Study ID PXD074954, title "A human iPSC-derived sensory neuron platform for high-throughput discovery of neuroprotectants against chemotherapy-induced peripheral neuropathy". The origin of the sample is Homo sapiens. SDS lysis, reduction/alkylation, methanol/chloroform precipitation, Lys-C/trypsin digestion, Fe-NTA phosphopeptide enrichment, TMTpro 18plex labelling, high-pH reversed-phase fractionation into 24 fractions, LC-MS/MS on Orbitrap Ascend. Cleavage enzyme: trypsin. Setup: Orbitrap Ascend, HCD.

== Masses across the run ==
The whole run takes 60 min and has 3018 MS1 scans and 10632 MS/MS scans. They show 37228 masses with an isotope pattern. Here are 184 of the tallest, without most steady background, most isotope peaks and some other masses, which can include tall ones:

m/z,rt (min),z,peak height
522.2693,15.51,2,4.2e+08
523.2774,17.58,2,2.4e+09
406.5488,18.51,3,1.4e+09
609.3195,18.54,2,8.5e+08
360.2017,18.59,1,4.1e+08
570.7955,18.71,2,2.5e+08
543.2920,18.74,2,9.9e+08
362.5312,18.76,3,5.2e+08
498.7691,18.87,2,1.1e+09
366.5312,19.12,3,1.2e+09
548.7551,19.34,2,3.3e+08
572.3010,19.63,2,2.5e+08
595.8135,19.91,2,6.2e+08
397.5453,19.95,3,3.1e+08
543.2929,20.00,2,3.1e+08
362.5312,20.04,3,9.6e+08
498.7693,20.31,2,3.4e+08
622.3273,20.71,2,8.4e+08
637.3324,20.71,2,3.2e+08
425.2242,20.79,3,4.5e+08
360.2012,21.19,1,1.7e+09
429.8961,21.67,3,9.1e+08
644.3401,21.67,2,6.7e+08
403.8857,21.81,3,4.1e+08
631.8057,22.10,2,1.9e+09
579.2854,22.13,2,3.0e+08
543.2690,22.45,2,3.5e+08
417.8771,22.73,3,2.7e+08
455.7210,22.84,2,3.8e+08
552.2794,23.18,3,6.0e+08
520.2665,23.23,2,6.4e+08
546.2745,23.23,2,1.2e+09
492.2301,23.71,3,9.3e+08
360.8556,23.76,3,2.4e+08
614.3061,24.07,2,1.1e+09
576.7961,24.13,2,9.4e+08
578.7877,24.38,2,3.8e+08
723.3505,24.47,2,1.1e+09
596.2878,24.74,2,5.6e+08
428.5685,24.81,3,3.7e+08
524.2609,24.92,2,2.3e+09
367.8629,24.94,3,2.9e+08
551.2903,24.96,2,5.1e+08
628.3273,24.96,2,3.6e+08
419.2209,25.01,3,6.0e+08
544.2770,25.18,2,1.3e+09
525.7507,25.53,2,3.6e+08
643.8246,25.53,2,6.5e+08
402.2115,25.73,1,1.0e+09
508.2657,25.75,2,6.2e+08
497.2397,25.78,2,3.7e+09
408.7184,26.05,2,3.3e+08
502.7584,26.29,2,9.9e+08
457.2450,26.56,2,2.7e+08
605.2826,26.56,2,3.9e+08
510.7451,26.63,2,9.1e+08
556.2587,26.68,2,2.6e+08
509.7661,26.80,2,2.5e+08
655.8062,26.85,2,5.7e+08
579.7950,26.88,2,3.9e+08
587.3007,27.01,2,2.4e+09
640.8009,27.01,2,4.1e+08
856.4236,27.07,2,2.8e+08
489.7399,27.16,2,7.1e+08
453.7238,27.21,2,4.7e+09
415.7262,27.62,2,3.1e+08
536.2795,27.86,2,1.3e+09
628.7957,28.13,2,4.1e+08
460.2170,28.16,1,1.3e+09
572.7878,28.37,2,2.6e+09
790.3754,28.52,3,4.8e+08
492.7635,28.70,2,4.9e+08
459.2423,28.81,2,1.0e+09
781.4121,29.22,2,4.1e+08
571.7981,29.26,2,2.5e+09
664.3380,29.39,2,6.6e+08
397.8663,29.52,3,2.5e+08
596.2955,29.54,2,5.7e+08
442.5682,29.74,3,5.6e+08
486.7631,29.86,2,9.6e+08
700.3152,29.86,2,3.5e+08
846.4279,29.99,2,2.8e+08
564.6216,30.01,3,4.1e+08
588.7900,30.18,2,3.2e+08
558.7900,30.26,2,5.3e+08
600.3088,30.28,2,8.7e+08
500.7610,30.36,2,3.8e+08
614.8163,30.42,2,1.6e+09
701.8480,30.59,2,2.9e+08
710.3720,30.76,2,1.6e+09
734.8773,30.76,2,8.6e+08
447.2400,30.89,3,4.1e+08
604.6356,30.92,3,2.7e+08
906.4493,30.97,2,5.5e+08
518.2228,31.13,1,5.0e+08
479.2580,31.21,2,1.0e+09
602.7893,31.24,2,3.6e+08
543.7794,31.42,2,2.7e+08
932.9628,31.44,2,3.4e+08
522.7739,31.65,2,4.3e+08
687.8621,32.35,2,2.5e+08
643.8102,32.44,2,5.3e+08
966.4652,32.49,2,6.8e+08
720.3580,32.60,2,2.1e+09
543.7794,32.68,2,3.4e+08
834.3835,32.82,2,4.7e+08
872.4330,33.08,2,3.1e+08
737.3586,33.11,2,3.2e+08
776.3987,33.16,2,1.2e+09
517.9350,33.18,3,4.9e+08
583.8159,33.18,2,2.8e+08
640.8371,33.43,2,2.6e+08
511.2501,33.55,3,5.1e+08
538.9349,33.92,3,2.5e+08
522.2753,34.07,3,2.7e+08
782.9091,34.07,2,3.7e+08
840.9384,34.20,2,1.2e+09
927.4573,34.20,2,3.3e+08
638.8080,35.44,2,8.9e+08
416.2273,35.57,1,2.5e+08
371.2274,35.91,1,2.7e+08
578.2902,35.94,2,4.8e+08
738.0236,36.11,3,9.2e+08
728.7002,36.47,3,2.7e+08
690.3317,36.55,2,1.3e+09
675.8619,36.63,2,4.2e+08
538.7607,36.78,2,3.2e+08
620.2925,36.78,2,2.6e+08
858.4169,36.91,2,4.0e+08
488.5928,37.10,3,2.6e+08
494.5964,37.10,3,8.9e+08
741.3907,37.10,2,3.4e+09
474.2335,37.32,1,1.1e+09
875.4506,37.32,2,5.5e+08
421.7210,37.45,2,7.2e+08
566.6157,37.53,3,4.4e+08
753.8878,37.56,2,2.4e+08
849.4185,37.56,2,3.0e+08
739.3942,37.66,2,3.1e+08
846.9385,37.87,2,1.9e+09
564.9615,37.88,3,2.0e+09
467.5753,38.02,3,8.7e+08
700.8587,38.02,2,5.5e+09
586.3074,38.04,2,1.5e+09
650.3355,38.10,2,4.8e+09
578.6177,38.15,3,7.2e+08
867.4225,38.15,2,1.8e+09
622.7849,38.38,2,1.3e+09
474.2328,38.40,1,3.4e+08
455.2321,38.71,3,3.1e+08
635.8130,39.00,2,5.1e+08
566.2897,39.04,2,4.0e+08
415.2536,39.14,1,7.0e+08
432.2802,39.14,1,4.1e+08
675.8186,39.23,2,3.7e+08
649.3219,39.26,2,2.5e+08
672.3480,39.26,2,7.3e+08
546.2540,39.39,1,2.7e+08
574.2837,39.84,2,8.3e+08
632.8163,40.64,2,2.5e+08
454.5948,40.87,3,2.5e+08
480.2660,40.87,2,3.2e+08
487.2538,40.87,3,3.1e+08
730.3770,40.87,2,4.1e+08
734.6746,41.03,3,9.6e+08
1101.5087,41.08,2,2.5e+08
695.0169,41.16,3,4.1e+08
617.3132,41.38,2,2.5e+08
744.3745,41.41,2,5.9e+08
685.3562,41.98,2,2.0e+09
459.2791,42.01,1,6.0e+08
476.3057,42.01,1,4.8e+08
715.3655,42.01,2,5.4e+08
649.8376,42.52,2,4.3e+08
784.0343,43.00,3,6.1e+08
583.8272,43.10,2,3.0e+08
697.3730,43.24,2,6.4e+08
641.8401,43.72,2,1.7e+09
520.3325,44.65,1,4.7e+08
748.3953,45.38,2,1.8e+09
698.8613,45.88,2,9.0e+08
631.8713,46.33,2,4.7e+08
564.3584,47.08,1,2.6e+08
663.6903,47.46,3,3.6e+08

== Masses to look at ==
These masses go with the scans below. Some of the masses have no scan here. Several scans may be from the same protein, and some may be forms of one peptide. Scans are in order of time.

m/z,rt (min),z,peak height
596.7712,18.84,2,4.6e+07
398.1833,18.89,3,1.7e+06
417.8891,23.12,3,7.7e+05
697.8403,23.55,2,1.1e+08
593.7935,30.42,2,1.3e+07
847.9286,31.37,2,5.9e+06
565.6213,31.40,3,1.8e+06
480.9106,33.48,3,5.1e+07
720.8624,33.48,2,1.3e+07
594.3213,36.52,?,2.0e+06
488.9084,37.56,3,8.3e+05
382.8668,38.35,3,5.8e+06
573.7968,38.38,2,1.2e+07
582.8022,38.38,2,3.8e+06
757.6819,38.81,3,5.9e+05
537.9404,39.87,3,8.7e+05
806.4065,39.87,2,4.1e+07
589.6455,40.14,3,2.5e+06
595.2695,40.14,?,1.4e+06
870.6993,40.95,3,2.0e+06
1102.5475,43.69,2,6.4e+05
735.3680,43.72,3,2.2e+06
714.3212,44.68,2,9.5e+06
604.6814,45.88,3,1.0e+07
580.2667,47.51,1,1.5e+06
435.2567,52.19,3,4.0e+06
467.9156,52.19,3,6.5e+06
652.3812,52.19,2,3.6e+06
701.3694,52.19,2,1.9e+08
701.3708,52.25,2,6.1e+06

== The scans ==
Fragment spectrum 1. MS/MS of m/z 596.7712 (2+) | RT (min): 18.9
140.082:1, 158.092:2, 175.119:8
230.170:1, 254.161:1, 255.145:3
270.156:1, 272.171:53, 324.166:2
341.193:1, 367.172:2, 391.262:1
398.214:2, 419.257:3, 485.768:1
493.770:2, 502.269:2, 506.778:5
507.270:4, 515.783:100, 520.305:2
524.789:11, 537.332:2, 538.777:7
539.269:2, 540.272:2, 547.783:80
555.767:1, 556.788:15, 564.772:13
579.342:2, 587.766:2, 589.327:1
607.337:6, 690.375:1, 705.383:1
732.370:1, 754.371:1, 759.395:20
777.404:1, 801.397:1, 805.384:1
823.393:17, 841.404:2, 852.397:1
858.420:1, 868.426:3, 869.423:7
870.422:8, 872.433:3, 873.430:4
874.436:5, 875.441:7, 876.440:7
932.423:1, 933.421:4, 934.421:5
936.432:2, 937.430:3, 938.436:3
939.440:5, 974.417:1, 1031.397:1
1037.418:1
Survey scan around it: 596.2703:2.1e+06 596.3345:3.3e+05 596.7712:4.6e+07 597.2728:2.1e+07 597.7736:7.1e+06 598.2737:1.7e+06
Rank 1: [+304.2071]-NTSM[+15.9949]S[+79.9663]PR
Estimated confidence: very high
Competing matches: none in contention
Marked peaks:
m/z 158.092: y1-NH3
m/z 175.119: y1
m/z 254.161: y2-H2O
m/z 255.145: y2-NH3
m/z 272.171: y2
m/z 341.193: y3-H3PO4
m/z 391.262: a1
m/z 419.257: b1
m/z 520.305: b2
m/z 547.783: p-H3PO4++
m/z 564.772: p-CH4SO++
m/z 579.342: a3
m/z 587.766: p-H2O++
m/z 589.327: b3-H2O
m/z 607.337: b3
m/z 690.375: b4-CH4SO
m/z 754.371: b4
m/z 823.393: b5-H3PO4

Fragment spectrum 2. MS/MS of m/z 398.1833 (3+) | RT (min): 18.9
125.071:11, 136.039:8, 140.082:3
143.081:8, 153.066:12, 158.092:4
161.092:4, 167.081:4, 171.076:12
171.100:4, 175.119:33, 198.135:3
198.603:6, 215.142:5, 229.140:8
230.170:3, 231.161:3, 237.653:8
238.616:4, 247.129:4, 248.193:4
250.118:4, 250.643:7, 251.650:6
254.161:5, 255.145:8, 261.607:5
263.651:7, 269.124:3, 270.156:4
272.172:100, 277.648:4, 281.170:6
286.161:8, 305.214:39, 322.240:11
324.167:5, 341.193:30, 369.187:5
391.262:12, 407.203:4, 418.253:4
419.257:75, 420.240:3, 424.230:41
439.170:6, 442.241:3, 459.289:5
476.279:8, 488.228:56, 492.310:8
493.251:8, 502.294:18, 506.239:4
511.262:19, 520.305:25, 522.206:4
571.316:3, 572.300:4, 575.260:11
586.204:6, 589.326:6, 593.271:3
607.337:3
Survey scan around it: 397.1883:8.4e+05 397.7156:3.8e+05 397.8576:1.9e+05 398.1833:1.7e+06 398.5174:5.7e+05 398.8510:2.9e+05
The same neutral mass as scan 1, at another charge and at about the same time. Recurring here: scan 1's b1, b2, b3, y1 and y2.
Rank 1: [+304.2071]-NTSM[+15.9949]S[+79.9663]PR
Estimated confidence: very high
Competing matches: none in contention
Marked peaks:
m/z 158.092: y1-NH3
m/z 171.100: y3-H3PO4++
m/z 175.119: y1
m/z 254.161: y2-H2O
m/z 255.145: y2-NH3
m/z 272.172: y2
m/z 305.214: whole tag
m/z 341.193: y3-H3PO4
m/z 391.262: a1
m/z 419.257: b1
m/z 439.170: y3
m/z 488.228: y4-H3PO4
m/z 492.310: a2
m/z 502.294: b2-H2O
m/z 520.305: b2
m/z 522.206: y4-CH4SO
m/z 575.260: y5-H3PO4
m/z 586.204: y4
m/z 589.326: b3-H2O
m/z 607.337: b3

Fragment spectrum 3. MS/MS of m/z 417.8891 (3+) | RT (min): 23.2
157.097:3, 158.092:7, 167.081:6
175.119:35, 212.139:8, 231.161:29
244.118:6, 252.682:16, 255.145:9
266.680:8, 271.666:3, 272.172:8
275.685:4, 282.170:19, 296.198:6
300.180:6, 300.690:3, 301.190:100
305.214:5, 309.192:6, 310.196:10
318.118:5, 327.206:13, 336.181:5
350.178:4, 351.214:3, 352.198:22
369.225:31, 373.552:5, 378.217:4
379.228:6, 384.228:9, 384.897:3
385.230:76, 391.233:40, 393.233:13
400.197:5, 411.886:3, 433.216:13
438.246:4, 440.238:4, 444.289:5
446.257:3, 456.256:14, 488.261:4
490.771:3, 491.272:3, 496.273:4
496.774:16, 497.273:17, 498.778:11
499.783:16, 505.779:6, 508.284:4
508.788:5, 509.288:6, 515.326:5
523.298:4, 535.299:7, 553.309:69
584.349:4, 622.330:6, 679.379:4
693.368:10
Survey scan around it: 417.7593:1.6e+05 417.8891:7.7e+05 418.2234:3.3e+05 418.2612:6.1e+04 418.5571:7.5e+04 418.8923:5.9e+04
Rank 1: [+304.2071]-RAS[+79.9663]PSPPR
Estimated confidence: very high
Competing matches: none in contention
Marked peaks:
m/z 158.092: y1-NH3
m/z 175.119: y1
m/z 231.161: b1++
m/z 255.145: y2-NH3
m/z 266.680: b2++
m/z 272.172: y2
m/z 301.190: b3-H3PO4++
m/z 305.214: whole tag
m/z 350.178: b3++
m/z 351.214: y3-H2O
m/z 352.198: y3-NH3
m/z 369.225: y3
m/z 385.230: p-H3PO4+++
m/z 393.233: b5-H3PO4++
m/z 411.886: p-H2O+++
m/z 433.216: b5-H2O++
m/z 438.246: y4-H2O
m/z 456.256: y4
m/z 515.326: b2-NH3
m/z 535.299: y5-H2O
m/z 553.309: y5
m/z 622.330: y6-H3PO4
m/z 693.368: y7-H3PO4

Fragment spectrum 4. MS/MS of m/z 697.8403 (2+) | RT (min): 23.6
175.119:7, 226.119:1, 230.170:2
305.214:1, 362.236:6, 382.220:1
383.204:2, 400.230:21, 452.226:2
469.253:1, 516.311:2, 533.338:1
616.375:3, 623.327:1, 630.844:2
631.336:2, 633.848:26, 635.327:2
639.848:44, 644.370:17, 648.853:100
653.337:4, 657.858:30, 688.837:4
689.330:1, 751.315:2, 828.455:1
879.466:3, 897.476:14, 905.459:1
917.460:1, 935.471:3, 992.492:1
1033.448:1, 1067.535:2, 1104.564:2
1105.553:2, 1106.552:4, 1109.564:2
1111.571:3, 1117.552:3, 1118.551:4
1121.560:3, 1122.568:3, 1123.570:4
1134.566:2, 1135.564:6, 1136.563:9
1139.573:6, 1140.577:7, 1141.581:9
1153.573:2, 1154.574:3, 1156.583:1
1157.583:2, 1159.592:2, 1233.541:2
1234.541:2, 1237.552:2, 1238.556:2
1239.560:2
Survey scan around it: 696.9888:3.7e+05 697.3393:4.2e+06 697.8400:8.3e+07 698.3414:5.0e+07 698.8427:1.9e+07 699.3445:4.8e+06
Rank 1: [+304.2071]-GPGQPSS[+79.9663]PQR
Estimated confidence: very high
Competing matches: none in contention
Marked peaks:
m/z 175.119: y1
m/z 226.119: QP internal
m/z 305.214: whole tag
m/z 362.236: b1
m/z 382.220: y3-H2O
m/z 383.204: y3-NH3
m/z 400.230: y3
m/z 469.253: y4-H3PO4
m/z 516.311: b3
m/z 616.375: a4
m/z 644.370: b4
m/z 648.853: p-H3PO4++
m/z 653.337: y6-H3PO4
m/z 688.837: p-H2O++
m/z 689.330: p-NH3++
m/z 751.315: y6
m/z 828.455: b6
m/z 897.476: b7-H3PO4
m/z 935.471: y9-H3PO4
m/z 1033.448: y9

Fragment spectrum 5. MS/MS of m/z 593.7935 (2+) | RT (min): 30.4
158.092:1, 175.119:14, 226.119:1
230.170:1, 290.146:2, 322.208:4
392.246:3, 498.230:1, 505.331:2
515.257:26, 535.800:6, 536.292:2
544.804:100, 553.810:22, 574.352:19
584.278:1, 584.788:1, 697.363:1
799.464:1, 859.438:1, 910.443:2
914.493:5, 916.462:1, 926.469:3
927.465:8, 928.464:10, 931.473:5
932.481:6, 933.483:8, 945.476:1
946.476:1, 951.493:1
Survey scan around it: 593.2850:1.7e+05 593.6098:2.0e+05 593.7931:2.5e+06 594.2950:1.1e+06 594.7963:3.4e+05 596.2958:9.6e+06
Rank 1: [+304.2071]-SLS[+79.9663]PQDR
Estimated confidence: very high
Competing matches: none in contention
Marked peaks:
m/z 158.092: y1-NH3
m/z 175.119: y1
m/z 226.119: PQ internal
m/z 290.146: y2
m/z 392.246: b1
m/z 498.230: y4-NH3
m/z 505.331: b2
m/z 515.257: y4
m/z 544.804: p-H3PO4++
m/z 574.352: b3-H3PO4
m/z 584.278: y5-H3PO4
m/z 584.788: p-H2O++
m/z 697.363: y6-H3PO4
m/z 799.464: b5-H3PO4
m/z 914.493: b6-H3PO4

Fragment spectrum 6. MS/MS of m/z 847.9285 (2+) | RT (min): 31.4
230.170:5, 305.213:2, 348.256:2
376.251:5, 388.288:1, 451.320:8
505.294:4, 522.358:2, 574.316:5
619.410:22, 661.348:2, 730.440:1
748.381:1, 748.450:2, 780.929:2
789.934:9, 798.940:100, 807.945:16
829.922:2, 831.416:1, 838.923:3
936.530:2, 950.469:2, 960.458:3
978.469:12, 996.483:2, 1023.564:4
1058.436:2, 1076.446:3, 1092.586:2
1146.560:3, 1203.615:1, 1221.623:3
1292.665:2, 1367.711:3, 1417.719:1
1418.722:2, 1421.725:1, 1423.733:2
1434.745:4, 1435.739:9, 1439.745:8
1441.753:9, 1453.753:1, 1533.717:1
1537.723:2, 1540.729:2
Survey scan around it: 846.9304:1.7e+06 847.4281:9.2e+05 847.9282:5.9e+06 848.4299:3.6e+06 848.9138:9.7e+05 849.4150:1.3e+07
Rank 1: [+304.2071]-AES[+79.9663]SSTEPAK[+304.2071]
Estimated confidence: very high
Competing matches: none in contention
Marked peaks:
m/z 305.213: whole tag
m/z 348.256: a1
m/z 376.251: b1
m/z 451.320: y1
m/z 505.294: b2
m/z 522.358: y2
m/z 574.316: b3-H3PO4
m/z 619.410: y3
m/z 661.348: b4-H3PO4
m/z 730.440: y4-H2O
m/z 748.381: b5-H3PO4
m/z 748.450: y4
m/z 798.940: p-H3PO4++
m/z 838.923: p-H2O++
m/z 936.530: y6
m/z 978.469: b7-H3PO4
m/z 1023.564: y7
m/z 1058.436: b7-H2O
m/z 1076.446: b7
m/z 1092.586: y8-H3PO4
m/z 1146.560: b9-H3PO4
m/z 1221.623: y9-H3PO4

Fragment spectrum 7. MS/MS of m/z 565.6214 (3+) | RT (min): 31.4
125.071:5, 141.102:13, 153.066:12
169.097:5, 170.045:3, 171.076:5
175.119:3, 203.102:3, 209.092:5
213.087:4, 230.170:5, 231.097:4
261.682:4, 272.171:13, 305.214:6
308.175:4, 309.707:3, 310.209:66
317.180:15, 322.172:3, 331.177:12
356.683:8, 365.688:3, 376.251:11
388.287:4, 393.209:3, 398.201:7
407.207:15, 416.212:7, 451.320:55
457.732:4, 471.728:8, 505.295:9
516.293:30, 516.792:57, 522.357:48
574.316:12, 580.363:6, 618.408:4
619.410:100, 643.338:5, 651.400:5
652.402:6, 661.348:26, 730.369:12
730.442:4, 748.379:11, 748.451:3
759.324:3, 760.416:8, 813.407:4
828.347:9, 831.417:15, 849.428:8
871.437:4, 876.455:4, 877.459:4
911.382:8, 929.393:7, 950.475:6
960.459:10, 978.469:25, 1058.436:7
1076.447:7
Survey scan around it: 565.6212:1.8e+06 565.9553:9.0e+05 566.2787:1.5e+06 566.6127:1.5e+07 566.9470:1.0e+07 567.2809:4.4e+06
The same neutral mass as scan 6, at another charge and at about the same time. Recurring here: that scan's b1, b2, b7, y1, y2, y3 and y4.
Rank 1: [+304.2071]-AES[+79.9663]SSTEPAK[+304.2071]
Estimated confidence: high
Competing matches: [+304.2071]-AESS[+79.9663]STEPAK[+304.2071] (very low)
Marked peaks (first sequence):
m/z 141.102: PA-CO internal
m/z 169.097: PA internal
m/z 203.102: TE-CO internal
m/z 213.087: TE-H2O internal
m/z 231.097: TE internal
m/z 261.682: y2++
m/z 305.214: whole tag
m/z 310.209: y3++
m/z 376.251: b1
m/z 451.320: y1
m/z 505.295: b2
m/z 522.357: y2
m/z 574.316: b3-H3PO4
m/z 619.410: y3
m/z 661.348: b4-H3PO4
m/z 730.442: y4-H2O
m/z 748.379: b5-H3PO4
m/z 748.451: y4
m/z 759.324: b4
m/z 828.347: b5-H2O
m/z 849.428: b6-H3PO4
m/z 929.393: b6-H2O
m/z 978.469: b7-H3PO4
m/z 1058.436: b7-H2O
m/z 1076.447: b7

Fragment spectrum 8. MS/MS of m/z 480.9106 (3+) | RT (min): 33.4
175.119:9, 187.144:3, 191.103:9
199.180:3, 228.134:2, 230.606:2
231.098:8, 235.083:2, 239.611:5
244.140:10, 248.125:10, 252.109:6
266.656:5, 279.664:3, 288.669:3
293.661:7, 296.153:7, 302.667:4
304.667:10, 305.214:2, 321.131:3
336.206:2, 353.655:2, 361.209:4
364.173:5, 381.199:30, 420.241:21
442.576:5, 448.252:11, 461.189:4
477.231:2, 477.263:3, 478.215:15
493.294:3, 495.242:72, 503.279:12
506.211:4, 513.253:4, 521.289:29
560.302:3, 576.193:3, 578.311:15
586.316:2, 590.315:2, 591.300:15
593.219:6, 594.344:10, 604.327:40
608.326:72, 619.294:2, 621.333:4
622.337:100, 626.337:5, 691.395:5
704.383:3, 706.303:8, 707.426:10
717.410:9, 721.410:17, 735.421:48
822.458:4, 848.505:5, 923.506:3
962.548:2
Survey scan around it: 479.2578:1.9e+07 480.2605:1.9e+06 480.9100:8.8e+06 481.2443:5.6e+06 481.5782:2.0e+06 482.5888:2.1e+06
Rank 1: [+304.2071]-DTTIINHS[+79.9663]R
Estimated confidence: very high
Competing matches: none in contention
Marked peaks:
m/z 175.119: y1
m/z 191.103: y3-H3PO4++
m/z 228.134: IN internal
m/z 244.140: y2-H3PO4
m/z 248.125: y4-H3PO4++
m/z 252.109: NH internal
m/z 304.667: y5-H3PO4++
m/z 305.214: whole tag
m/z 353.655: y5++
m/z 361.209: y6-H3PO4++
m/z 381.199: y3-H3PO4
m/z 420.241: b1
m/z 448.252: p-H3PO4+++
m/z 493.294: a2
m/z 495.242: y4-H3PO4
m/z 503.279: b2-H2O
m/z 521.289: b2
m/z 576.193: y4-NH3
m/z 593.219: y4
m/z 594.344: a3
m/z 604.327: b3-H2O
m/z 608.326: y5-H3PO4
m/z 622.337: b3
m/z 706.303: y5
m/z 707.426: a4
m/z 717.410: b4-H2O
m/z 721.410: y6-H3PO4
m/z 735.421: b4
m/z 822.458: y7-H3PO4
m/z 848.505: b5
m/z 923.506: y8-H3PO4
m/z 962.548: b6

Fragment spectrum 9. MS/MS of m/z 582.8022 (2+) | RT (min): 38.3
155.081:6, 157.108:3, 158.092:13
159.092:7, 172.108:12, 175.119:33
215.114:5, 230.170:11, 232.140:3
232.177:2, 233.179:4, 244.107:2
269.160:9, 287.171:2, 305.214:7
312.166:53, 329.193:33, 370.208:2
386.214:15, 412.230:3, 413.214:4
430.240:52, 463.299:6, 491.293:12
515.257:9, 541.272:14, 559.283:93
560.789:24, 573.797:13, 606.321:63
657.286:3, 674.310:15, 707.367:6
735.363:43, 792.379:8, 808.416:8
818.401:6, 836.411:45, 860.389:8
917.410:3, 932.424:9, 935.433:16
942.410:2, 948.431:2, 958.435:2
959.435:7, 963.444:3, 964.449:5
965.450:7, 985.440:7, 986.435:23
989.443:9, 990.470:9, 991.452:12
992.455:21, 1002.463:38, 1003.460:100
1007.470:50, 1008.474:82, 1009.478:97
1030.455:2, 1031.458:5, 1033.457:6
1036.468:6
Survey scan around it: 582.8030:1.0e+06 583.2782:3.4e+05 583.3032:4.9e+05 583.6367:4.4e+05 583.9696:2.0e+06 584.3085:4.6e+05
Rank 1: [+304.2071]-WDETPGR
Estimated confidence: very high
Competing matches: none in contention
Marked peaks:
m/z 155.081: PG internal
m/z 157.108: y1-H2O
m/z 158.092: y1-NH3
m/z 159.092: Imm-W
m/z 175.119: y1
m/z 215.114: y2-NH3
m/z 232.140: y2
m/z 305.214: whole tag
m/z 312.166: y3-NH3
m/z 329.193: y3
m/z 412.230: y4-H2O
m/z 413.214: y4-NH3
m/z 430.240: y4
m/z 463.299: a1
m/z 491.293: b1
m/z 541.272: y5-H2O
m/z 559.283: y5
m/z 573.797: p-H2O++
m/z 606.321: b2
m/z 657.286: y6-NH3
m/z 674.310: y6
m/z 707.367: a3
m/z 735.363: b3
m/z 808.416: a4
m/z 818.401: b4-H2O
m/z 836.411: b4

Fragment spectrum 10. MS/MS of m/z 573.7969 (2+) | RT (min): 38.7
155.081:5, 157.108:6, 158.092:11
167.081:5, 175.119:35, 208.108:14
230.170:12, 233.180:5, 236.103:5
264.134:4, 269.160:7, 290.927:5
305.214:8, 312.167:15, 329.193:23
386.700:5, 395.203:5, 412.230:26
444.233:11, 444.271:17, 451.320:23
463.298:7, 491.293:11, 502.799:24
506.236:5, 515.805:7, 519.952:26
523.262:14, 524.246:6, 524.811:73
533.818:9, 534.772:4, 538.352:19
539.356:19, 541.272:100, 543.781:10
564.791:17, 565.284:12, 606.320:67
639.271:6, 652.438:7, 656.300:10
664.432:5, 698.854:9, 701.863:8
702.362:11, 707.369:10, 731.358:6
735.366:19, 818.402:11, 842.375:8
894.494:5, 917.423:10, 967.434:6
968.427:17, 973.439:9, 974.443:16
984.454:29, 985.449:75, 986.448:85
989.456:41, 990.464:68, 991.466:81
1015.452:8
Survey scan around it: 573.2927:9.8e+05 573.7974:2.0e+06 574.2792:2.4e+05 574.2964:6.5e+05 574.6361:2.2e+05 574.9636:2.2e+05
Relative to scan 9, the neutral mass is about 18.01 Da lighter. The peaks in common include that scan's b1, b2, b3, y1 and y3. Shifted by that mass: scan 9's b4 to 818.402, y4 to 412.230, y5 to 541.272, y6 to 656.300.
Rank 1: [+304.2071]-WDET[-18.0106]PGR
Estimated confidence: high
Competing matches: none in contention
Marked peaks:
m/z 157.108: y1-H2O
m/z 158.092: y1-NH3
m/z 175.119: y1
m/z 305.214: whole tag
m/z 312.167: y3-NH3
m/z 329.193: y3
m/z 395.203: y4-NH3
m/z 412.230: y4
m/z 463.298: a1
m/z 491.293: b1
m/z 523.262: y5-H2O
m/z 524.246: y5-NH3
m/z 541.272: y5
m/z 564.791: p-H2O++
m/z 565.284: p-NH3++
m/z 606.320: b2
m/z 639.271: y6-NH3
m/z 656.300: y6
m/z 707.369: a3
m/z 735.366: b3
m/z 818.402: b4

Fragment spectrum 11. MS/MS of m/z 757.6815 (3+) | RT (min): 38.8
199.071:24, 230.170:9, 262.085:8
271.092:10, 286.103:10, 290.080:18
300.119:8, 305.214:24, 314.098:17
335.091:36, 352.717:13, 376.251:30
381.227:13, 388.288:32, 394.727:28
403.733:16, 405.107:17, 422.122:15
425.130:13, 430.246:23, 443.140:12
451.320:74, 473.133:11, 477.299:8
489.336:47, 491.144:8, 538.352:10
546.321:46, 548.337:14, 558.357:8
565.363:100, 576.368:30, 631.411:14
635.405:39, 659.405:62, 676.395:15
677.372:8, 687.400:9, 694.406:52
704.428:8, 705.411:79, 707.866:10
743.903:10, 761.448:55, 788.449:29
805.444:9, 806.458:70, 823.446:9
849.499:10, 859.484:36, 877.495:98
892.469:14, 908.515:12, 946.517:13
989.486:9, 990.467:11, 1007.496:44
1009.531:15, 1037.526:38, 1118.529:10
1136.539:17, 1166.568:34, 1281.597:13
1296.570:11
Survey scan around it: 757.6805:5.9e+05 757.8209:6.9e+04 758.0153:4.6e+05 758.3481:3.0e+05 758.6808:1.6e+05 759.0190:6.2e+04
Rank 1: [+304.2071]-ALSETAC[+57.0215]EDS[+79.9663]EENK[+304.2071]
Estimated confidence: very high
Competing matches: none in contention
Marked peaks:
m/z 262.085: C[+57.0215]E-CO internal
m/z 290.080: C[+57.0215]E internal
m/z 305.214: whole tag
m/z 376.251: b1
m/z 405.107: C[+57.0215]ED internal
m/z 451.320: y1
m/z 489.336: b2
m/z 548.337: y2-NH3
m/z 558.357: b3-H2O
m/z 565.363: y2
m/z 576.368: b3
m/z 676.395: y3-H2O
m/z 677.372: y3-NH3
m/z 687.400: b4-H2O
m/z 694.406: y3
m/z 705.411: b4
m/z 788.449: b5-H2O
m/z 805.444: y4-H2O
m/z 806.458: b5
m/z 823.446: y4
m/z 849.499: a6
m/z 859.484: b6-H2O
m/z 877.495: b6
m/z 892.469: y5-H3PO4
m/z 1007.496: y6-H3PO4
m/z 1009.531: a7
m/z 1037.526: b7
m/z 1136.539: y7-H3PO4
m/z 1166.568: b8
m/z 1281.597: b9
m/z 1296.570: y8-H3PO4

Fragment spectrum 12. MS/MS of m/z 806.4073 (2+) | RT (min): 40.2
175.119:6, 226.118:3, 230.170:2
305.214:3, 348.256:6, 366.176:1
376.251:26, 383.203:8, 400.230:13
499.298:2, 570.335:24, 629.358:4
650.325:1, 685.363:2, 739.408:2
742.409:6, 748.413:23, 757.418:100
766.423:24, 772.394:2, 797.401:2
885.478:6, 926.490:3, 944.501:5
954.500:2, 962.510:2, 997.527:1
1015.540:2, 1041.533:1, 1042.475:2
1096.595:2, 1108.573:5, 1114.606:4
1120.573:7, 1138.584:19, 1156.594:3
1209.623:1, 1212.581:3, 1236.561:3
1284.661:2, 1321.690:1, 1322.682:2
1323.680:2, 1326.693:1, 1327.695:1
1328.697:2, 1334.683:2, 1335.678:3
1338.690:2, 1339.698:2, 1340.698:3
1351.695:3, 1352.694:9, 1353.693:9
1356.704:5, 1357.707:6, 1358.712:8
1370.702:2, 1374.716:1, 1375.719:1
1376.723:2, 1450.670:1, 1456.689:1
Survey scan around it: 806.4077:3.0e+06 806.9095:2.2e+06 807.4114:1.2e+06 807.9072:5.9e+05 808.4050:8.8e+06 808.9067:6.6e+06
Rank 1: [+304.2071]-APSS[+79.9663]LSDAVPQR
Estimated confidence: moderate
Competing matches: [+304.2071]-APS[+79.9663]SLSDAVPQR (very low)
Marked peaks (first sequence):
m/z 175.119: y1
m/z 226.118: PQ internal
m/z 305.214: whole tag
m/z 348.256: a1
m/z 376.251: b1
m/z 383.203: y3-NH3
m/z 400.230: y3
m/z 499.298: y4
m/z 570.335: y5
m/z 629.358: b4-H3PO4
m/z 685.363: y6
m/z 757.418: p-H3PO4++
m/z 772.394: y7
m/z 797.401: p-H2O++
m/z 885.478: y8
m/z 944.501: b7-H3PO4
m/z 954.500: y9-H3PO4
m/z 1015.540: b8-H3PO4
m/z 1041.533: y10-H3PO4
m/z 1042.475: b7
m/z 1114.606: b9-H3PO4
m/z 1138.584: y11-H3PO4
m/z 1212.581: b9
m/z 1236.561: y11

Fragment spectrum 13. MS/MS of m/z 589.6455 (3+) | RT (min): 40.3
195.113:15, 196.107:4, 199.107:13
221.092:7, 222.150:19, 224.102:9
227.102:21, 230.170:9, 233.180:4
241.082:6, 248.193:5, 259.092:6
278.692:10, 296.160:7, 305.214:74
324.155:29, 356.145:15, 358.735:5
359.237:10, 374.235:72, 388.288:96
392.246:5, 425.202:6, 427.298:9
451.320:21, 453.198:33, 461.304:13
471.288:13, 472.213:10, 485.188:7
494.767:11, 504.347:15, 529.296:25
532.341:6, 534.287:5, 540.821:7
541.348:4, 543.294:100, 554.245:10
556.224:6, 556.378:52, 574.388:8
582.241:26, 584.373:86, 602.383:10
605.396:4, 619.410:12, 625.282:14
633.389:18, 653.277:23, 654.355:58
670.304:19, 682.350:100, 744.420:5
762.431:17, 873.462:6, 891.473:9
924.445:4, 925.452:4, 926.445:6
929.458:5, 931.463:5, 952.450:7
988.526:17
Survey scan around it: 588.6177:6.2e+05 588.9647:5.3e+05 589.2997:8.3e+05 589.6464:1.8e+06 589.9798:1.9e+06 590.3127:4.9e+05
Rank 1: unidentified

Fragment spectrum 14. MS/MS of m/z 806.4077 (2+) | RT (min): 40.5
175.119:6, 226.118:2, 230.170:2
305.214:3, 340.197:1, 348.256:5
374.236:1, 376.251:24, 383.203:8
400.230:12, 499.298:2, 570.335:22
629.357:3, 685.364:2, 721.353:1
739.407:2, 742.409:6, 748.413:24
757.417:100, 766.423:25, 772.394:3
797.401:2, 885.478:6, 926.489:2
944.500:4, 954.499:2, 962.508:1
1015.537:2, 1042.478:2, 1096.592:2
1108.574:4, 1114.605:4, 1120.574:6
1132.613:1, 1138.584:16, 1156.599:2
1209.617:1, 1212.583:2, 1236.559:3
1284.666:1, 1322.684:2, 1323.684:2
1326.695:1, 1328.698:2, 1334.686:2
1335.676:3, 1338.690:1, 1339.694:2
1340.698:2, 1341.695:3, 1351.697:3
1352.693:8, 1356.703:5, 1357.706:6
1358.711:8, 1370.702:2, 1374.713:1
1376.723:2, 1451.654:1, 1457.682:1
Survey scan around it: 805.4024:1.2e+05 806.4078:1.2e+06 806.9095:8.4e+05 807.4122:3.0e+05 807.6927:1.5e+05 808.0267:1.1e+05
Rank 1: [+304.2071]-APSS[+79.9663]LSDAVPQR
Estimated confidence: high
Competing matches: [+304.2071]-APS[+79.9663]SLSDAVPQR (very low)
Marked peaks (first sequence):
m/z 175.119: y1
m/z 226.118: PQ internal
m/z 305.214: whole tag
m/z 348.256: a1
m/z 376.251: b1
m/z 383.203: y3-NH3
m/z 400.230: y3
m/z 499.298: y4
m/z 570.335: y5
m/z 629.357: b4-H3PO4
m/z 685.364: y6
m/z 757.417: p-H3PO4++
m/z 772.394: y7
m/z 797.401: p-H2O++
m/z 885.478: y8
m/z 944.500: b7-H3PO4
m/z 954.499: y9-H3PO4
m/z 1015.537: b8-H3PO4
m/z 1042.478: b7
m/z 1114.605: b9-H3PO4
m/z 1138.584: y11-H3PO4
m/z 1212.583: b9
m/z 1236.559: y11

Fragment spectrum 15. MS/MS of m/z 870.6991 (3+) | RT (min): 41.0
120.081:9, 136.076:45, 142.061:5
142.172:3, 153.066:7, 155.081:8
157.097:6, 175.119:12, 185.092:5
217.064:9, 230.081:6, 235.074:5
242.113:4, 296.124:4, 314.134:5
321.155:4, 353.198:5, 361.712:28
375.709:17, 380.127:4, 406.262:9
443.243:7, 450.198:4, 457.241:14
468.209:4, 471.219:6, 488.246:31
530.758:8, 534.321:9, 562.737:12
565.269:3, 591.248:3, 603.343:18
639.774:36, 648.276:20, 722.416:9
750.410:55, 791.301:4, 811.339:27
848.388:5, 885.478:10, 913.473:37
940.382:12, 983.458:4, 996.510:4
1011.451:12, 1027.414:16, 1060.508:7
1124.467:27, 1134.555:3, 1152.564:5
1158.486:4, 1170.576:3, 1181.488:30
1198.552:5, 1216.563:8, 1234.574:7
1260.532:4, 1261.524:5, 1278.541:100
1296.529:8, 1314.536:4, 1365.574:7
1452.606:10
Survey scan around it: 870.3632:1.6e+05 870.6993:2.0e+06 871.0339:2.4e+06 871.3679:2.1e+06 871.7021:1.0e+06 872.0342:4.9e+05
Rank 1: [+304.2071]-TQS[+79.9663]FYM[+15.9949]SSPGPSEYC[+57.0215]PSER
Estimated confidence: very high
Competing matches: none in contention
Marked peaks:
m/z 120.081: Imm-F
m/z 136.076: Imm-Y
m/z 155.081: PG internal
m/z 157.097: SP-CO internal
m/z 175.119: y1
m/z 185.092: SP internal
m/z 217.064: M[+15.9949]S-H2O internal
m/z 235.074: M[+15.9949]S internal
m/z 242.113: SPG internal
m/z 296.124: PSE-H2O internal
m/z 314.134: PSE internal
m/z 406.262: b1
m/z 468.209: PGPSE internal
m/z 471.219: y4-NH3
m/z 488.246: y4
m/z 534.321: b2
m/z 562.737: y9++
m/z 591.248: y10++
m/z 603.343: b3-H3PO4
m/z 639.774: y11++
m/z 648.276: y5
m/z 750.410: b4-H3PO4
m/z 811.339: y6
m/z 848.388: b4
m/z 913.473: b5-H3PO4
m/z 940.382: y7
m/z 983.458: a5
m/z 1011.451: b5
m/z 1027.414: y8
m/z 1060.508: b6-H3PO4
m/z 1124.467: y9
m/z 1158.486: b6
m/z 1181.488: y10
m/z 1234.574: b8-H3PO4
m/z 1260.532: y11-H2O
m/z 1261.524: y11-NH3
m/z 1278.541: y11
m/z 1314.536: b8-H2O
m/z 1365.574: y12
m/z 1452.606: y13

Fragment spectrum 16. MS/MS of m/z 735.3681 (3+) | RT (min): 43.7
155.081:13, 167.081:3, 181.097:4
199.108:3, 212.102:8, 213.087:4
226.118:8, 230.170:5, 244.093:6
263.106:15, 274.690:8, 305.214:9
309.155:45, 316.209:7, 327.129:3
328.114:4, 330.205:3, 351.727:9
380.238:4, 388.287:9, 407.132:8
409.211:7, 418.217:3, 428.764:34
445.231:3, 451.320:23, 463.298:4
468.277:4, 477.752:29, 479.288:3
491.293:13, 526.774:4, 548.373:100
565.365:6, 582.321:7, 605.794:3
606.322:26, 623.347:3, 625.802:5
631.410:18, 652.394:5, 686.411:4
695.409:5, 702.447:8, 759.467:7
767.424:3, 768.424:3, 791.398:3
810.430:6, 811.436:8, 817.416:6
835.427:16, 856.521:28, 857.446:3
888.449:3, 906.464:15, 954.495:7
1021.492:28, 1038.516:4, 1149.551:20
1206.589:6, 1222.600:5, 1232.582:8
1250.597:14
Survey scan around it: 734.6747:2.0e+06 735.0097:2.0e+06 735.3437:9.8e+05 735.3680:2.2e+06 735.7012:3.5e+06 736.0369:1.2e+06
Rank 1: [+304.2071]-WDQTADQTPGAT[+79.9663]PK[+304.2071]
Estimated confidence: very high
Competing matches: none in contention
Marked peaks:
m/z 155.081: PG internal
m/z 181.097: TP-H2O internal
m/z 199.108: TP internal
m/z 226.118: PGA internal
m/z 244.093: DQ internal
m/z 274.690: y2++
m/z 305.214: whole tag
m/z 316.209: y3-H3PO4++
m/z 351.727: y4-H3PO4++
m/z 380.238: y5-H3PO4++
m/z 407.132: PGAT[+79.9663] internal
m/z 428.764: y6-H3PO4++
m/z 451.320: y1
m/z 463.298: a1
m/z 477.752: y6++
m/z 479.288: y7-H3PO4++
m/z 491.293: b1
m/z 548.373: y2
m/z 606.322: b2
m/z 631.410: y3-H3PO4
m/z 702.447: y4-H3PO4
m/z 759.467: y5-H3PO4
m/z 817.416: b4-H2O
m/z 835.427: b4
m/z 856.521: y6-H3PO4
m/z 857.446: y5
m/z 888.449: b5-H2O
m/z 906.464: b5
m/z 954.495: y6
m/z 1021.492: b6
m/z 1038.516: y7-NH3
m/z 1149.551: b7
m/z 1222.600: a8
m/z 1232.582: b8-H2O
m/z 1250.597: b8

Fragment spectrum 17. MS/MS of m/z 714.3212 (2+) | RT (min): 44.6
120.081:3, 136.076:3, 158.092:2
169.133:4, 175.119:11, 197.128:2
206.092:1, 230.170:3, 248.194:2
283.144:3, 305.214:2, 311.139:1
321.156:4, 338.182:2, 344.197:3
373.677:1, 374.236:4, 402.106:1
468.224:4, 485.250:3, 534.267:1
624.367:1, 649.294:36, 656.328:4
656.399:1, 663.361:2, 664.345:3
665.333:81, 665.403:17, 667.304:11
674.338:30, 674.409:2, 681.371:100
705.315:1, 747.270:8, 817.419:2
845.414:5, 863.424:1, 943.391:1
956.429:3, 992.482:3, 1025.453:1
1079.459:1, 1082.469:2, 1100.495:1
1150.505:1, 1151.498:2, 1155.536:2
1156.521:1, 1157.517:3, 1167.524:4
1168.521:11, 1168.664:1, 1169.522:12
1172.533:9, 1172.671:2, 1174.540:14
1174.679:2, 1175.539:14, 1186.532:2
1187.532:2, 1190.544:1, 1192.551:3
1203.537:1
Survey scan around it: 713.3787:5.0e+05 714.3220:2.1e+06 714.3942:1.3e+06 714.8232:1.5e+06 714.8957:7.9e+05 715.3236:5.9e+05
Rank 1: [+304.2071]-S[+79.9663]C[+57.0215]DPVFYR
Estimated confidence: very high
Competing matches: none in contention
Marked peaks:
m/z 120.081: Imm-F
m/z 136.076: Imm-Y
m/z 158.092: y1-NH3
m/z 169.133: PV-CO internal
m/z 175.119: y1
m/z 197.128: PV internal
m/z 283.144: FY-CO internal
m/z 305.214: whole tag
m/z 311.139: FY internal
m/z 321.156: y2-NH3
m/z 338.182: y2
m/z 344.197: PVF internal
m/z 468.224: y3-NH3
m/z 485.250: y3
m/z 534.267: b2-H3PO4
m/z 649.294: b3-H3PO4
m/z 664.345: y5-NH3
m/z 665.333: p-H3PO4++
m/z 681.371: y5
m/z 705.315: p-H2O++
m/z 747.270: b3
m/z 845.414: b5-H3PO4
m/z 943.391: b5
m/z 956.429: y7
m/z 992.482: b6-H3PO4
m/z 1155.536: b7-H3PO4

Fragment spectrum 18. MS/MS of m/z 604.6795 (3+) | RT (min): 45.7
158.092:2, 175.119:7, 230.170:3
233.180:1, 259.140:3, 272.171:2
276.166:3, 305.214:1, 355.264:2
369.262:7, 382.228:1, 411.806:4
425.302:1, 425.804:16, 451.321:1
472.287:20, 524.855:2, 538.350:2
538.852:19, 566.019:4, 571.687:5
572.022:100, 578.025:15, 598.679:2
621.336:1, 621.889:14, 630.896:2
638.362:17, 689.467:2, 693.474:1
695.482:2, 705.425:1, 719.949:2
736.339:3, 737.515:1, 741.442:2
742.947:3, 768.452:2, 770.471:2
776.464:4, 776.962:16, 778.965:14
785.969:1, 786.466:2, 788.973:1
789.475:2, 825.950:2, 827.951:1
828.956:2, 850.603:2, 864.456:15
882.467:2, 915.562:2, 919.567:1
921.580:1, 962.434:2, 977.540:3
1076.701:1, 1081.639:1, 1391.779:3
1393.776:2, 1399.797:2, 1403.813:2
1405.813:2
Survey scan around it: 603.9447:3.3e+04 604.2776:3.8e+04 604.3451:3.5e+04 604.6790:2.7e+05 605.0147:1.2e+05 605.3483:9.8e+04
Rank 1: [+304.2071]-K[+304.2071]IPEPS[+79.9663]PVTR
Estimated confidence: high
Competing matches: none in contention
Marked peaks:
m/z 158.092: y1-NH3
m/z 175.119: y1
m/z 259.140: y2-NH3
m/z 276.166: y2
m/z 305.214: whole tag
m/z 369.262: b1++
m/z 425.804: b2++
m/z 472.287: y4
m/z 538.852: b4++
m/z 572.022: p-H3PO4+++
m/z 598.679: p-H2O+++
m/z 621.889: b6-H3PO4++
m/z 638.362: y6-H3PO4
m/z 719.949: b8-H3PO4++
m/z 736.339: y6
m/z 737.515: b1
m/z 770.471: b9-H3PO4++
m/z 850.603: b2
m/z 864.456: y8-H3PO4
m/z 962.434: y8
m/z 977.540: y9-H3PO4
m/z 1076.701: b4

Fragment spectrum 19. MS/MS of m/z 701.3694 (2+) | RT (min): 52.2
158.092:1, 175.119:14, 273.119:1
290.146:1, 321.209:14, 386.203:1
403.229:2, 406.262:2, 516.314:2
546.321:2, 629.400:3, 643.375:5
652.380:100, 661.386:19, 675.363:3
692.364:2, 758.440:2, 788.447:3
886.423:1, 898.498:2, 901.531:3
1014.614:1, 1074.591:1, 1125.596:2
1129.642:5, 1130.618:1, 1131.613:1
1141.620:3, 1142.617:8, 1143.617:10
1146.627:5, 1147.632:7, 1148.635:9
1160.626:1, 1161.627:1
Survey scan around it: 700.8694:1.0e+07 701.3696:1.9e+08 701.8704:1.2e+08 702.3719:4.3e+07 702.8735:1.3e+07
Rank 1: [+304.2071]-TAS[+79.9663]ELLLDR
Estimated confidence: very high
Competing matches: none in contention
Marked peaks:
m/z 158.092: y1-NH3
m/z 175.119: y1
m/z 273.119: y2-NH3
m/z 290.146: y2
m/z 386.203: y3-NH3
m/z 403.229: y3
m/z 406.262: b1
m/z 516.314: y4
m/z 546.321: b3-H3PO4
m/z 629.400: y5
m/z 652.380: p-H3PO4++
m/z 675.363: b4-H3PO4
m/z 692.364: p-H2O++
m/z 758.440: y6
m/z 788.447: b5-H3PO4
m/z 886.423: b5
m/z 898.498: y8-H3PO4
m/z 901.531: b6-H3PO4
m/z 1014.614: b7-H3PO4
m/z 1129.642: b8-H3PO4

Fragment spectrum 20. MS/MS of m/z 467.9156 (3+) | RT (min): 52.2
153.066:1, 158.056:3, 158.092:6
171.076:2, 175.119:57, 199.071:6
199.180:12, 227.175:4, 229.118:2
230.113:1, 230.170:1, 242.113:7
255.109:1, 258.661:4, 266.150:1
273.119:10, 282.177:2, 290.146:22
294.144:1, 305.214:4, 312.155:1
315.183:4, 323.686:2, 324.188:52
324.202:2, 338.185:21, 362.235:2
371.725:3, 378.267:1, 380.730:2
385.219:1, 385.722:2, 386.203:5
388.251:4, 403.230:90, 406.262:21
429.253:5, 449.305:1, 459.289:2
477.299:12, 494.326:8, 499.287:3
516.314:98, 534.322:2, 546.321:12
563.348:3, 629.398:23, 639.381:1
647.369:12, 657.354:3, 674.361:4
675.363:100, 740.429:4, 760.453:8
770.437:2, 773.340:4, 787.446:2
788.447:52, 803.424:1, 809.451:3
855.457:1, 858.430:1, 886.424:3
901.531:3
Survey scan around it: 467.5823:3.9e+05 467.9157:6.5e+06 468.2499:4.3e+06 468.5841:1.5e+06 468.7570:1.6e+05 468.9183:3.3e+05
The same neutral mass as scan 19, in a different charge state and at about the same time. Shared peaks include scan 19's b1, b5, y1, y2, y3, y4 and y5.
Rank 1: [+304.2071]-TAS[+79.9663]ELLLDR
Estimated confidence: very high
Competing matches: none in contention
Marked peaks:
m/z 158.092: y1-NH3
m/z 175.119: y1
m/z 199.180: LL-CO internal
m/z 227.175: LL internal
m/z 229.118: LD internal
m/z 258.661: y4++
m/z 273.119: y2-NH3
m/z 290.146: y2
m/z 305.214: whole tag
m/z 378.267: a1
m/z 385.219: y3-H2O
m/z 386.203: y3-NH3
m/z 403.230: y3
m/z 406.262: b1
m/z 449.305: a2
m/z 459.289: b2-H2O
m/z 477.299: b2
m/z 499.287: y4-NH3
m/z 516.314: y4
m/z 546.321: b3-H3PO4
m/z 629.398: y5
m/z 675.363: b4-H3PO4
m/z 740.429: y6-H2O
m/z 773.340: b4
m/z 788.447: b5-H3PO4
m/z 858.430: a5
m/z 886.424: b5
m/z 901.531: b6-H3PO4

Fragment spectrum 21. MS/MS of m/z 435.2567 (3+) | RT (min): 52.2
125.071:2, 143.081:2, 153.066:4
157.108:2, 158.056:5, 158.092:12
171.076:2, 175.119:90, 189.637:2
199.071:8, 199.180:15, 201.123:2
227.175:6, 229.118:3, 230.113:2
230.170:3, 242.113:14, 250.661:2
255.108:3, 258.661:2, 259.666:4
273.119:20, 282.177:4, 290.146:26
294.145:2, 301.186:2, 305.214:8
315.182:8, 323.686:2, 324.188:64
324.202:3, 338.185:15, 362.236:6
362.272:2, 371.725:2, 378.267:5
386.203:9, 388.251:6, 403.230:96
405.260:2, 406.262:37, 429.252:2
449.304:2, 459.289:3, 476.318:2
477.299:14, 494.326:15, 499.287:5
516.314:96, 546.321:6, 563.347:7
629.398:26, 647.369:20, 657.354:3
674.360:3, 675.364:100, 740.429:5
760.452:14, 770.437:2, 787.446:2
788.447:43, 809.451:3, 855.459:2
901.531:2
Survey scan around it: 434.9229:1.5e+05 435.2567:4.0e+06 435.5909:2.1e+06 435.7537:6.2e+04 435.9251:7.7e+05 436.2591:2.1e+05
Against scan 19, the neutral mass is about 97.98 Da lighter. Recurring here: that scan's b1, y1, y2, y3, y4 and y5. Shifted by that mass: scan 19's b5 to 788.447.
Rank 1: [+304.2071]-TAS[-18.0106]ELLLDR
Estimated confidence: high
Competing matches: none in contention
Marked peaks:
m/z 157.108: y1-H2O
m/z 158.092: y1-NH3
m/z 171.076: S[-18.0106]E-CO internal
m/z 175.119: y1
m/z 199.071: S[-18.0106]E internal
m/z 199.180: LL-CO internal
m/z 201.123: LD-CO internal
m/z 227.175: LL internal
m/z 229.118: LD internal
m/z 258.661: y4++
m/z 273.119: y2-NH3
m/z 290.146: y2
m/z 305.214: whole tag
m/z 378.267: a1
m/z 386.203: y3-NH3
m/z 403.230: y3
m/z 406.262: b1
m/z 429.252: p-H2O+++
m/z 449.304: a2
m/z 459.289: b2-H2O
m/z 477.299: b2
m/z 499.287: y4-NH3
m/z 516.314: y4
m/z 546.321: b3
m/z 629.398: y5
m/z 647.369: a4
m/z 657.354: b4-H2O
m/z 675.364: b4
m/z 740.429: y6-H2O
m/z 760.452: a5
m/z 770.437: b5-H2O
m/z 788.447: b5
m/z 809.451: y7-H2O
m/z 901.531: b6

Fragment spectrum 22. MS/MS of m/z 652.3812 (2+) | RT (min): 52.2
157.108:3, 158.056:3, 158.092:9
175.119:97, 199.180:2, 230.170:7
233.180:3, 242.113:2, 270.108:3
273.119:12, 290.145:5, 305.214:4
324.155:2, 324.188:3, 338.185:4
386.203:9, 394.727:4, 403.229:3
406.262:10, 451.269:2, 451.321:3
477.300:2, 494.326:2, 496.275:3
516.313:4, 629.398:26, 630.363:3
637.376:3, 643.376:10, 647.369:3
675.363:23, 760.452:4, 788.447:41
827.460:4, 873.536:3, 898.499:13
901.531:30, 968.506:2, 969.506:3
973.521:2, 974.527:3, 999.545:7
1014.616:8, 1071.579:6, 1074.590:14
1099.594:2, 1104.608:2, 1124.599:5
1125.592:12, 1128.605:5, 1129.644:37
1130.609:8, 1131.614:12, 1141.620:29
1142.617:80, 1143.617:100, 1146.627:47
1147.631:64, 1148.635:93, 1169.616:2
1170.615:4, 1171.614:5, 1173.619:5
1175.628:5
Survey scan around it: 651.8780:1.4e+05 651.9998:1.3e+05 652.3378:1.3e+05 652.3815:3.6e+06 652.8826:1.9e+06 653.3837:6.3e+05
Same neutral mass as scan 21, at another charge and at about the same time. The peaks in common include that scan's b4, b5, b6, y1, y2, y3, y4 and y5.
Rank 1: [+304.2071]-TAS[-18.0106]ELLLDR
Estimated confidence: high
Competing matches: [+304.2071]-TASE[-18.0106]LLLDR (very low)
Marked peaks (first sequence):
m/z 157.108: y1-H2O
m/z 158.092: y1-NH3
m/z 175.119: y1
m/z 270.108: AS[-18.0106]E internal
m/z 273.119: y2-NH3
m/z 290.145: y2
m/z 305.214: whole tag
m/z 386.203: y3-NH3
m/z 403.229: y3
m/z 406.262: b1
m/z 477.300: b2
m/z 516.313: y4
m/z 629.398: y5
m/z 643.376: p-H2O++
m/z 647.369: a4
m/z 675.363: b4
m/z 760.452: a5
m/z 788.447: b5
m/z 827.460: y7
m/z 873.536: a6
m/z 898.499: y8
m/z 901.531: b6
m/z 1014.616: b7
m/z 1129.644: b8

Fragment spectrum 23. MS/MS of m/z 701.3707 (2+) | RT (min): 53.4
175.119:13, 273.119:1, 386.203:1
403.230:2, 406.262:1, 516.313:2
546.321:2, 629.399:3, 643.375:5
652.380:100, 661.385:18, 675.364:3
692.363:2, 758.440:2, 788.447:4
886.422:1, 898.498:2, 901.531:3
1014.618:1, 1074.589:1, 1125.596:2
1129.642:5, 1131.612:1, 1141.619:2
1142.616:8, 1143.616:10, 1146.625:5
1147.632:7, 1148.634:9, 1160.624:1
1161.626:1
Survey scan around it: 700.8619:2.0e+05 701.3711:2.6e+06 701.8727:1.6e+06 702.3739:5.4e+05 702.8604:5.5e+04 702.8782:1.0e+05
The same neutral mass as scan 20, at another charge. The peaks in common include scan 20's b1, b5, y1, y3, y4 and y5.
Rank 1: [+304.2071]-TAS[+79.9663]ELLLDR
Estimated confidence: very high
Competing matches: none in contention
Marked peaks:
m/z 175.119: y1
m/z 273.119: y2-NH3
m/z 386.203: y3-NH3
m/z 403.230: y3
m/z 406.262: b1
m/z 516.313: y4
m/z 546.321: b3-H3PO4
m/z 629.399: y5
m/z 652.380: p-H3PO4++
m/z 675.364: b4-H3PO4
m/z 692.363: p-H2O++
m/z 758.440: y6
m/z 788.447: b5-H3PO4
m/z 886.422: b5
m/z 898.498: y8-H3PO4
m/z 901.531: b6-H3PO4
m/z 1014.618: b7-H3PO4
m/z 1129.642: b8-H3PO4

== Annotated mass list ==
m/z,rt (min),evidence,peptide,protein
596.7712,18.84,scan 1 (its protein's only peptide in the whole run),[+304.2071]-NTSM[+15.9949]S[+79.9663]PR,UBE2J1 (rests on one peptide)
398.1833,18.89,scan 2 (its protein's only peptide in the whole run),[+304.2071]-NTSM[+15.9949]S[+79.9663]PR,UBE2J1 (rests on one peptide)
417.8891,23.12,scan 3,[+304.2071]-RAS[+79.9663]PSPPR,ZNF318
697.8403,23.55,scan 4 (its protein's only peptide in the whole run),[+304.2071]-GPGQPSS[+79.9663]PQR,CD2BP2 (rests on one peptide)
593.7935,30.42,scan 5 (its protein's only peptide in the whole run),[+304.2071]-SLS[+79.9663]PQDR,UBTF (rests on one peptide)
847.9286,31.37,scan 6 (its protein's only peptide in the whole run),[+304.2071]-AES[+79.9663]SSTEPAK[+304.2071],PMS2 (or a close relative) (rests on one peptide)
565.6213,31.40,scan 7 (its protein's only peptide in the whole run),[+304.2071]-AES[+79.9663]SSTEPAK[+304.2071] (site uncertain),PMS2 (or a close relative) (rests on one peptide)
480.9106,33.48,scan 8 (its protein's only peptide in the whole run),[+304.2071]-DTTIINHS[+79.9663]R,AMOTL1 (rests on one peptide)
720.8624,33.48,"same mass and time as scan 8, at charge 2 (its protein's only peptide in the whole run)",[+304.2071]-DTTIINHS[+79.9663]R,AMOTL1 (rests on one peptide)
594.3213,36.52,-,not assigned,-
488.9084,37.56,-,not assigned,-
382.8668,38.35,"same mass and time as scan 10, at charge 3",[+304.2071]-WDET[-18.0106]PGR,SF3B1
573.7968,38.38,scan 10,[+304.2071]-WDET[-18.0106]PGR,SF3B1
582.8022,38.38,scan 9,[+304.2071]-WDETPGR,SF3B1
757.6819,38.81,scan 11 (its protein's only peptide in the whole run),[+304.2071]-ALSETAC[+57.0215]EDS[+79.9663]EENK[+304.2071],LRRC8D (rests on one peptide)
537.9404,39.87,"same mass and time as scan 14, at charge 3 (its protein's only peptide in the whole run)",[+304.2071]-APSS[+79.9663]LSDAVPQR (site uncertain),SUGP2 (rests on one peptide)
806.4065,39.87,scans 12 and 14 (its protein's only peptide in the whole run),[+304.2071]-APSS[+79.9663]LSDAVPQR (site uncertain),SUGP2 (rests on one peptide)
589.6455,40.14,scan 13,not assigned,-
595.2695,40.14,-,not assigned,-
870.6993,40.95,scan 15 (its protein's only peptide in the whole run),[+304.2071]-TQS[+79.9663]FYM[+15.9949]SSPGPSEYC[+57.0215]PSER,SPIRE1 (rests on one peptide)
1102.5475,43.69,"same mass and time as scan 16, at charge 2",[+304.2071]-WDQTADQTPGAT[+79.9663]PK[+304.2071],SF3B1
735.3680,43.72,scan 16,[+304.2071]-WDQTADQTPGAT[+79.9663]PK[+304.2071],SF3B1
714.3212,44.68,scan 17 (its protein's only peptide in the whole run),[+304.2071]-S[+79.9663]C[+57.0215]DPVFYR,PCDHGC3 (rests on one peptide)
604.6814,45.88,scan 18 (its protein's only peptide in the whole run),[+304.2071]-K[+304.2071]IPEPS[+79.9663]PVTR,KIF21A (rests on one peptide)
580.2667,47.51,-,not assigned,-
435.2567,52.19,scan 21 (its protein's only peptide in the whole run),[+304.2071]-TAS[-18.0106]ELLLDR,PIEZO1 (rests on one peptide)
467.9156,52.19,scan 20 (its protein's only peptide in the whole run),[+304.2071]-TAS[+79.9663]ELLLDR,PIEZO1 (rests on one peptide)
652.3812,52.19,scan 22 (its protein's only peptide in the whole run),[+304.2071]-TAS[-18.0106]ELLLDR (site uncertain),PIEZO1 (rests on one peptide)
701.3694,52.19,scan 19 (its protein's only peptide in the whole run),[+304.2071]-TAS[+79.9663]ELLLDR,PIEZO1 (rests on one peptide)
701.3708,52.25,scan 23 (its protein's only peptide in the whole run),[+304.2071]-TAS[+79.9663]ELLLDR,PIEZO1 (rests on one peptide)

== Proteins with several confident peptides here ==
- Scans 9, 10 and 16: 2 peptides of Splicing factor 3B subunit 1 (SF3B1, O75533). These scans cover residues 200-213 and 232-238 of its 1304 residues.